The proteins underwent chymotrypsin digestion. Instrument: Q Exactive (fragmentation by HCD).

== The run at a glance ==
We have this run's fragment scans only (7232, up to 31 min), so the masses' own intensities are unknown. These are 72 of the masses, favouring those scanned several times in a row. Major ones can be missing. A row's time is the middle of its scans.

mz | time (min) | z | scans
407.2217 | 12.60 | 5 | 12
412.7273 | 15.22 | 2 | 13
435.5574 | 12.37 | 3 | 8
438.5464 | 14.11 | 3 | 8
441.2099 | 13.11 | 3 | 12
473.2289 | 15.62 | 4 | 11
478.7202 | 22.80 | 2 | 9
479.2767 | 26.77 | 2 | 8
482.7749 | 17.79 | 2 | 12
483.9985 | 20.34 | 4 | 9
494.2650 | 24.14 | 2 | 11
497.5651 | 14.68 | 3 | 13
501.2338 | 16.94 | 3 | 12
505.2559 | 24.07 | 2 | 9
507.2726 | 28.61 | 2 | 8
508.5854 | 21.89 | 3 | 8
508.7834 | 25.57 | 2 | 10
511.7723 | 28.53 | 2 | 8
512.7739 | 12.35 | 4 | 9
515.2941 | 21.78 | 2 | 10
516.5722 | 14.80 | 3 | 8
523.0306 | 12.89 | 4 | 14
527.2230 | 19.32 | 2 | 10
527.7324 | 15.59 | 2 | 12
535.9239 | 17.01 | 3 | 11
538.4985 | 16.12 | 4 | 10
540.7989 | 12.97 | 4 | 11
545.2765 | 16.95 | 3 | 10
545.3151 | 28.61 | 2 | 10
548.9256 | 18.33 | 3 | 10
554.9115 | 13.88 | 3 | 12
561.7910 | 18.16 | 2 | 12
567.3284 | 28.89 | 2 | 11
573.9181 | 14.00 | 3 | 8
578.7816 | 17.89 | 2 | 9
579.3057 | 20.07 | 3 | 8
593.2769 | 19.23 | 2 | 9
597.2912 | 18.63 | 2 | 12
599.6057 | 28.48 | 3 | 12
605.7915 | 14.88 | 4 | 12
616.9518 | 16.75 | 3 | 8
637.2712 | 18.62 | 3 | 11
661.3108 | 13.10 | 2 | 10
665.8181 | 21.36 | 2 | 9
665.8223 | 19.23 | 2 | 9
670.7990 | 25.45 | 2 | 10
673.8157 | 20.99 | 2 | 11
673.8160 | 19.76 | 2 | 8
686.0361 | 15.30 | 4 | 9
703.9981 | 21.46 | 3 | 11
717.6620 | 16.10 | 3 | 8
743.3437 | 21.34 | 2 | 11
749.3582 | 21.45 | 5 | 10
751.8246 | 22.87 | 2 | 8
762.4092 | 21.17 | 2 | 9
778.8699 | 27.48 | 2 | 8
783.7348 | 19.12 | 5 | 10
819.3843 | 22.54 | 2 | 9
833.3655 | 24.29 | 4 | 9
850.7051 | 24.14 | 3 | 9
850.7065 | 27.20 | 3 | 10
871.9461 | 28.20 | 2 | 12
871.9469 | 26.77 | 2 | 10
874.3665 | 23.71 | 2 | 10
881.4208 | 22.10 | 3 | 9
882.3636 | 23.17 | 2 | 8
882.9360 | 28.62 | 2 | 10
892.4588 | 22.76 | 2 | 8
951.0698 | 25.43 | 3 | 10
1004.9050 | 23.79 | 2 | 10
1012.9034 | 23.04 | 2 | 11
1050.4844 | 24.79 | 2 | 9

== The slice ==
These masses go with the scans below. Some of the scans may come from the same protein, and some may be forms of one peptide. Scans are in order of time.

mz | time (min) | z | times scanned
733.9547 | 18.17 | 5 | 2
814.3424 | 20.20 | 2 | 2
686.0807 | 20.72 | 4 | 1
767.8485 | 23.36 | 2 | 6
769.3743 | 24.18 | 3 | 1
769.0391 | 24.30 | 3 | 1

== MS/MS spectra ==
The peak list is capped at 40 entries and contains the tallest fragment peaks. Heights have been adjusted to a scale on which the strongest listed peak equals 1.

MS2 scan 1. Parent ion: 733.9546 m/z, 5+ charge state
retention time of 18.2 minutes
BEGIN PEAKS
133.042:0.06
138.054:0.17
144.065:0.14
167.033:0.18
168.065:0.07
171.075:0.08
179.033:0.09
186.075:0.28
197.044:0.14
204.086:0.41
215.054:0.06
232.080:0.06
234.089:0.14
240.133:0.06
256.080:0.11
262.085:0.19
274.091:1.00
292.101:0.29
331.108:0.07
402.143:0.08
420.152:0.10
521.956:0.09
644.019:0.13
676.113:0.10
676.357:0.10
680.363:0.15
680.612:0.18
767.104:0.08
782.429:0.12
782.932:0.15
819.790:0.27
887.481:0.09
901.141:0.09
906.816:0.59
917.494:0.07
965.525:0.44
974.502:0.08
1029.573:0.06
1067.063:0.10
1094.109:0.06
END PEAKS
Candidates, best first: no peptide assigned

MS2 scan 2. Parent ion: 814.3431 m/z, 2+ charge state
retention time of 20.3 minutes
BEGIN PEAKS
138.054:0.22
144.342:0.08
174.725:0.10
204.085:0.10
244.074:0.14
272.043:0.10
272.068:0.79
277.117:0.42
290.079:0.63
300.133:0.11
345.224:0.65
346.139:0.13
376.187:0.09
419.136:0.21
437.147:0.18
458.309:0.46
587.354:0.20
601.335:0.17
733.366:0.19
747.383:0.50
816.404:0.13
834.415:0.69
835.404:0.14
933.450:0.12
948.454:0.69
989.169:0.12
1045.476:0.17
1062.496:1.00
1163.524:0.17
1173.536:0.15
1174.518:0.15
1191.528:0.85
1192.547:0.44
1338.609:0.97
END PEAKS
Candidates, best first: {"EC(cam)FENNSC(cam)EIRGL": "99%"}
Assigned peaks:
* 272.068 = b(2)-H2O
* 277.117 = int FE
* 290.079 = b(2)
* 345.224 = y(3)
* 419.136 = b(3)-H2O
* 437.147 = b(3)
* 458.309 = y(4)
* 587.354 = y(5)
* 747.383 = y(6)
* 816.404 = y(7)-H2O
* 834.415 = y(7)
* 948.454 = y(8)
* 1045.476 = y(9)-NH3
* 1062.496 = y(9)
* 1173.536 = y(10)-H2O
* 1174.518 = y(10)-NH3
* 1191.528 = y(10)
* 1338.609 = y(11)

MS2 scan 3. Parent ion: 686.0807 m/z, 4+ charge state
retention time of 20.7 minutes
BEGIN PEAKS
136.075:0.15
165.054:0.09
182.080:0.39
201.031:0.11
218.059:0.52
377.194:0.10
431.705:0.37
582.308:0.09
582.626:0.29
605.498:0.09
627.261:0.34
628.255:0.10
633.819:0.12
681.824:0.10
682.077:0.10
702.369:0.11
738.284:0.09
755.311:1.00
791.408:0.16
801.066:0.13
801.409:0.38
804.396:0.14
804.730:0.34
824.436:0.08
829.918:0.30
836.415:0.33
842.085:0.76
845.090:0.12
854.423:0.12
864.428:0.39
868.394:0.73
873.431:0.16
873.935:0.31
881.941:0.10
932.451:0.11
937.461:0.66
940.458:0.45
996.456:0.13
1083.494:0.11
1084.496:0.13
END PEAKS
Candidates, best first: {"GC(cam)ISRKC(cam)PAIREMVSQLQREC(cam)Y": "90%"}
Assigned peaks:
* 136.075 = Imm-Y
* 182.080 = y(1)
* 218.059 = b(2)
* 431.705 = b(7)²⁺
* 582.626 = b(15)³⁺
* 627.261 = y(4)
* 681.824 = parent-NH3⁴⁺
* 682.077 = parent-NH3⁴⁺+i
* 702.369 = b(6)
* 738.284 = y(5)-NH3
* 755.311 = y(5)
* 804.396 = y(19)³⁺
* 804.730 = y(19)³⁺+i
* 829.918 = b(14)²⁺
* 842.085 = y(20)³⁺
* 864.428 = b(15)-H2O²⁺
* 868.394 = y(6)
* 873.431 = b(15)²⁺
* 873.935 = b(15)²⁺+i
* 937.461 = b(16)²⁺
* 940.458 = y(15)²⁺
* 996.456 = y(7)
* 1083.494 = y(8)
* 1084.496 = y(8)+i

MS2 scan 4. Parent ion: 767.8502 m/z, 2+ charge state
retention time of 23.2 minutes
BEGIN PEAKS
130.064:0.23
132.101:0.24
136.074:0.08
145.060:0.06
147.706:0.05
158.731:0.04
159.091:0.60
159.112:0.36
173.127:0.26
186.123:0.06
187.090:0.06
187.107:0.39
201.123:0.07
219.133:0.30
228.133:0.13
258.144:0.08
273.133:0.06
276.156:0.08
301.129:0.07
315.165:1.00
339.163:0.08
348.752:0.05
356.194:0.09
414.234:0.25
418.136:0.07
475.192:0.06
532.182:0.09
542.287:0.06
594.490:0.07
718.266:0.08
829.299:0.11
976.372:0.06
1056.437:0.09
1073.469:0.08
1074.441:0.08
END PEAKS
Candidates, best first: {"SVQVQC(cam)EQNWGSL": "99%"}
Assigned peaks:
* 132.101 = y(1)
* 145.060 = int GS
* 159.091 = Imm-W
* 159.112 = a(2)
* 187.107 = b(2)
* 201.123 = y(2)-H2O
* 219.133 = y(2)
* 228.133 = int VQ
* 258.144 = y(3)-H2O
* 273.133 = int NW-CO
* 276.156 = y(3)
* 301.129 = int NW
* 315.165 = b(3)
* 356.194 = int QVQ
* 414.234 = b(4)
* 418.136 = int QC(cam)E
* 532.182 = int C(cam)EQN
* 542.287 = b(5)
* 976.372 = y(8)-NH3
* 1056.437 = b(9)-NH3
* 1073.469 = b(9)

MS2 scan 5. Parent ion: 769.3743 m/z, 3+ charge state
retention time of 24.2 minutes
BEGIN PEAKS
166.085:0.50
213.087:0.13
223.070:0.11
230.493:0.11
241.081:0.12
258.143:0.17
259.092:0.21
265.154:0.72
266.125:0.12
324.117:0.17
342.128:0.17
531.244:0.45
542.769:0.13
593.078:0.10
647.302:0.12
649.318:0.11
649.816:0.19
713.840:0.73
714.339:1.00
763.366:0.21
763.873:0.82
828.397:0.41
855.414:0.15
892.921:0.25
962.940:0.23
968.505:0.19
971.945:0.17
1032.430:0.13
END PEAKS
Candidates, best first: {"HQQHPQVIDVDEVEETGVVF isolated at M+1": "90%"}
Assigned peaks:
* 166.085 = y(1)
* 241.081 = int EE-H2O
* 258.143 = int TGV
* 259.092 = int EE
* 265.154 = y(2)
* 266.125 = b(2)
* 531.244 = b(4)
* 649.318 = b(11)²⁺
* 649.816 = b(11)²⁺+i
* 713.840 = b(12)²⁺
* 714.339 = b(12)²⁺+i
* 763.366 = b(13)²⁺
* 763.873 = b(13)²⁺+i
* 855.414 = b(7)
* 962.940 = b(17)-NH3²⁺
* 968.505 = b(8)

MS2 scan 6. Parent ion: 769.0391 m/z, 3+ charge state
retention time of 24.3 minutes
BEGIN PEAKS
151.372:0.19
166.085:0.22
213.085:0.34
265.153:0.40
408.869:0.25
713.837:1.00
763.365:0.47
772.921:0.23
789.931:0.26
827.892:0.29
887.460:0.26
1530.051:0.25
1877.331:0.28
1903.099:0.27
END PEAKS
Candidates, best first: {"HQQHPQVIDVDEVEETGVVF": "90%"}
Assigned peaks:
* 166.085 = y(1)
* 265.153 = y(2)
* 713.837 = b(12)²⁺
* 763.365 = b(13)²⁺
* 827.892 = b(14)²⁺

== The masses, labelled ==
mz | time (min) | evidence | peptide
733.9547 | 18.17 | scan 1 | unknown
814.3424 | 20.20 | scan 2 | EC(cam)FENNSC(cam)EIRGL
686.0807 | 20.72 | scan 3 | GC(cam)ISRKC(cam)PAIREMVSQLQREC(cam)Y
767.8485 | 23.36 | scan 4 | SVQVQC(cam)EQNWGSL
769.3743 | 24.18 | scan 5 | HQQHPQVIDVDEVEETGVVF isolated at M+1
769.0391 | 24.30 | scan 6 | HQQHPQVIDVDEVEETGVVF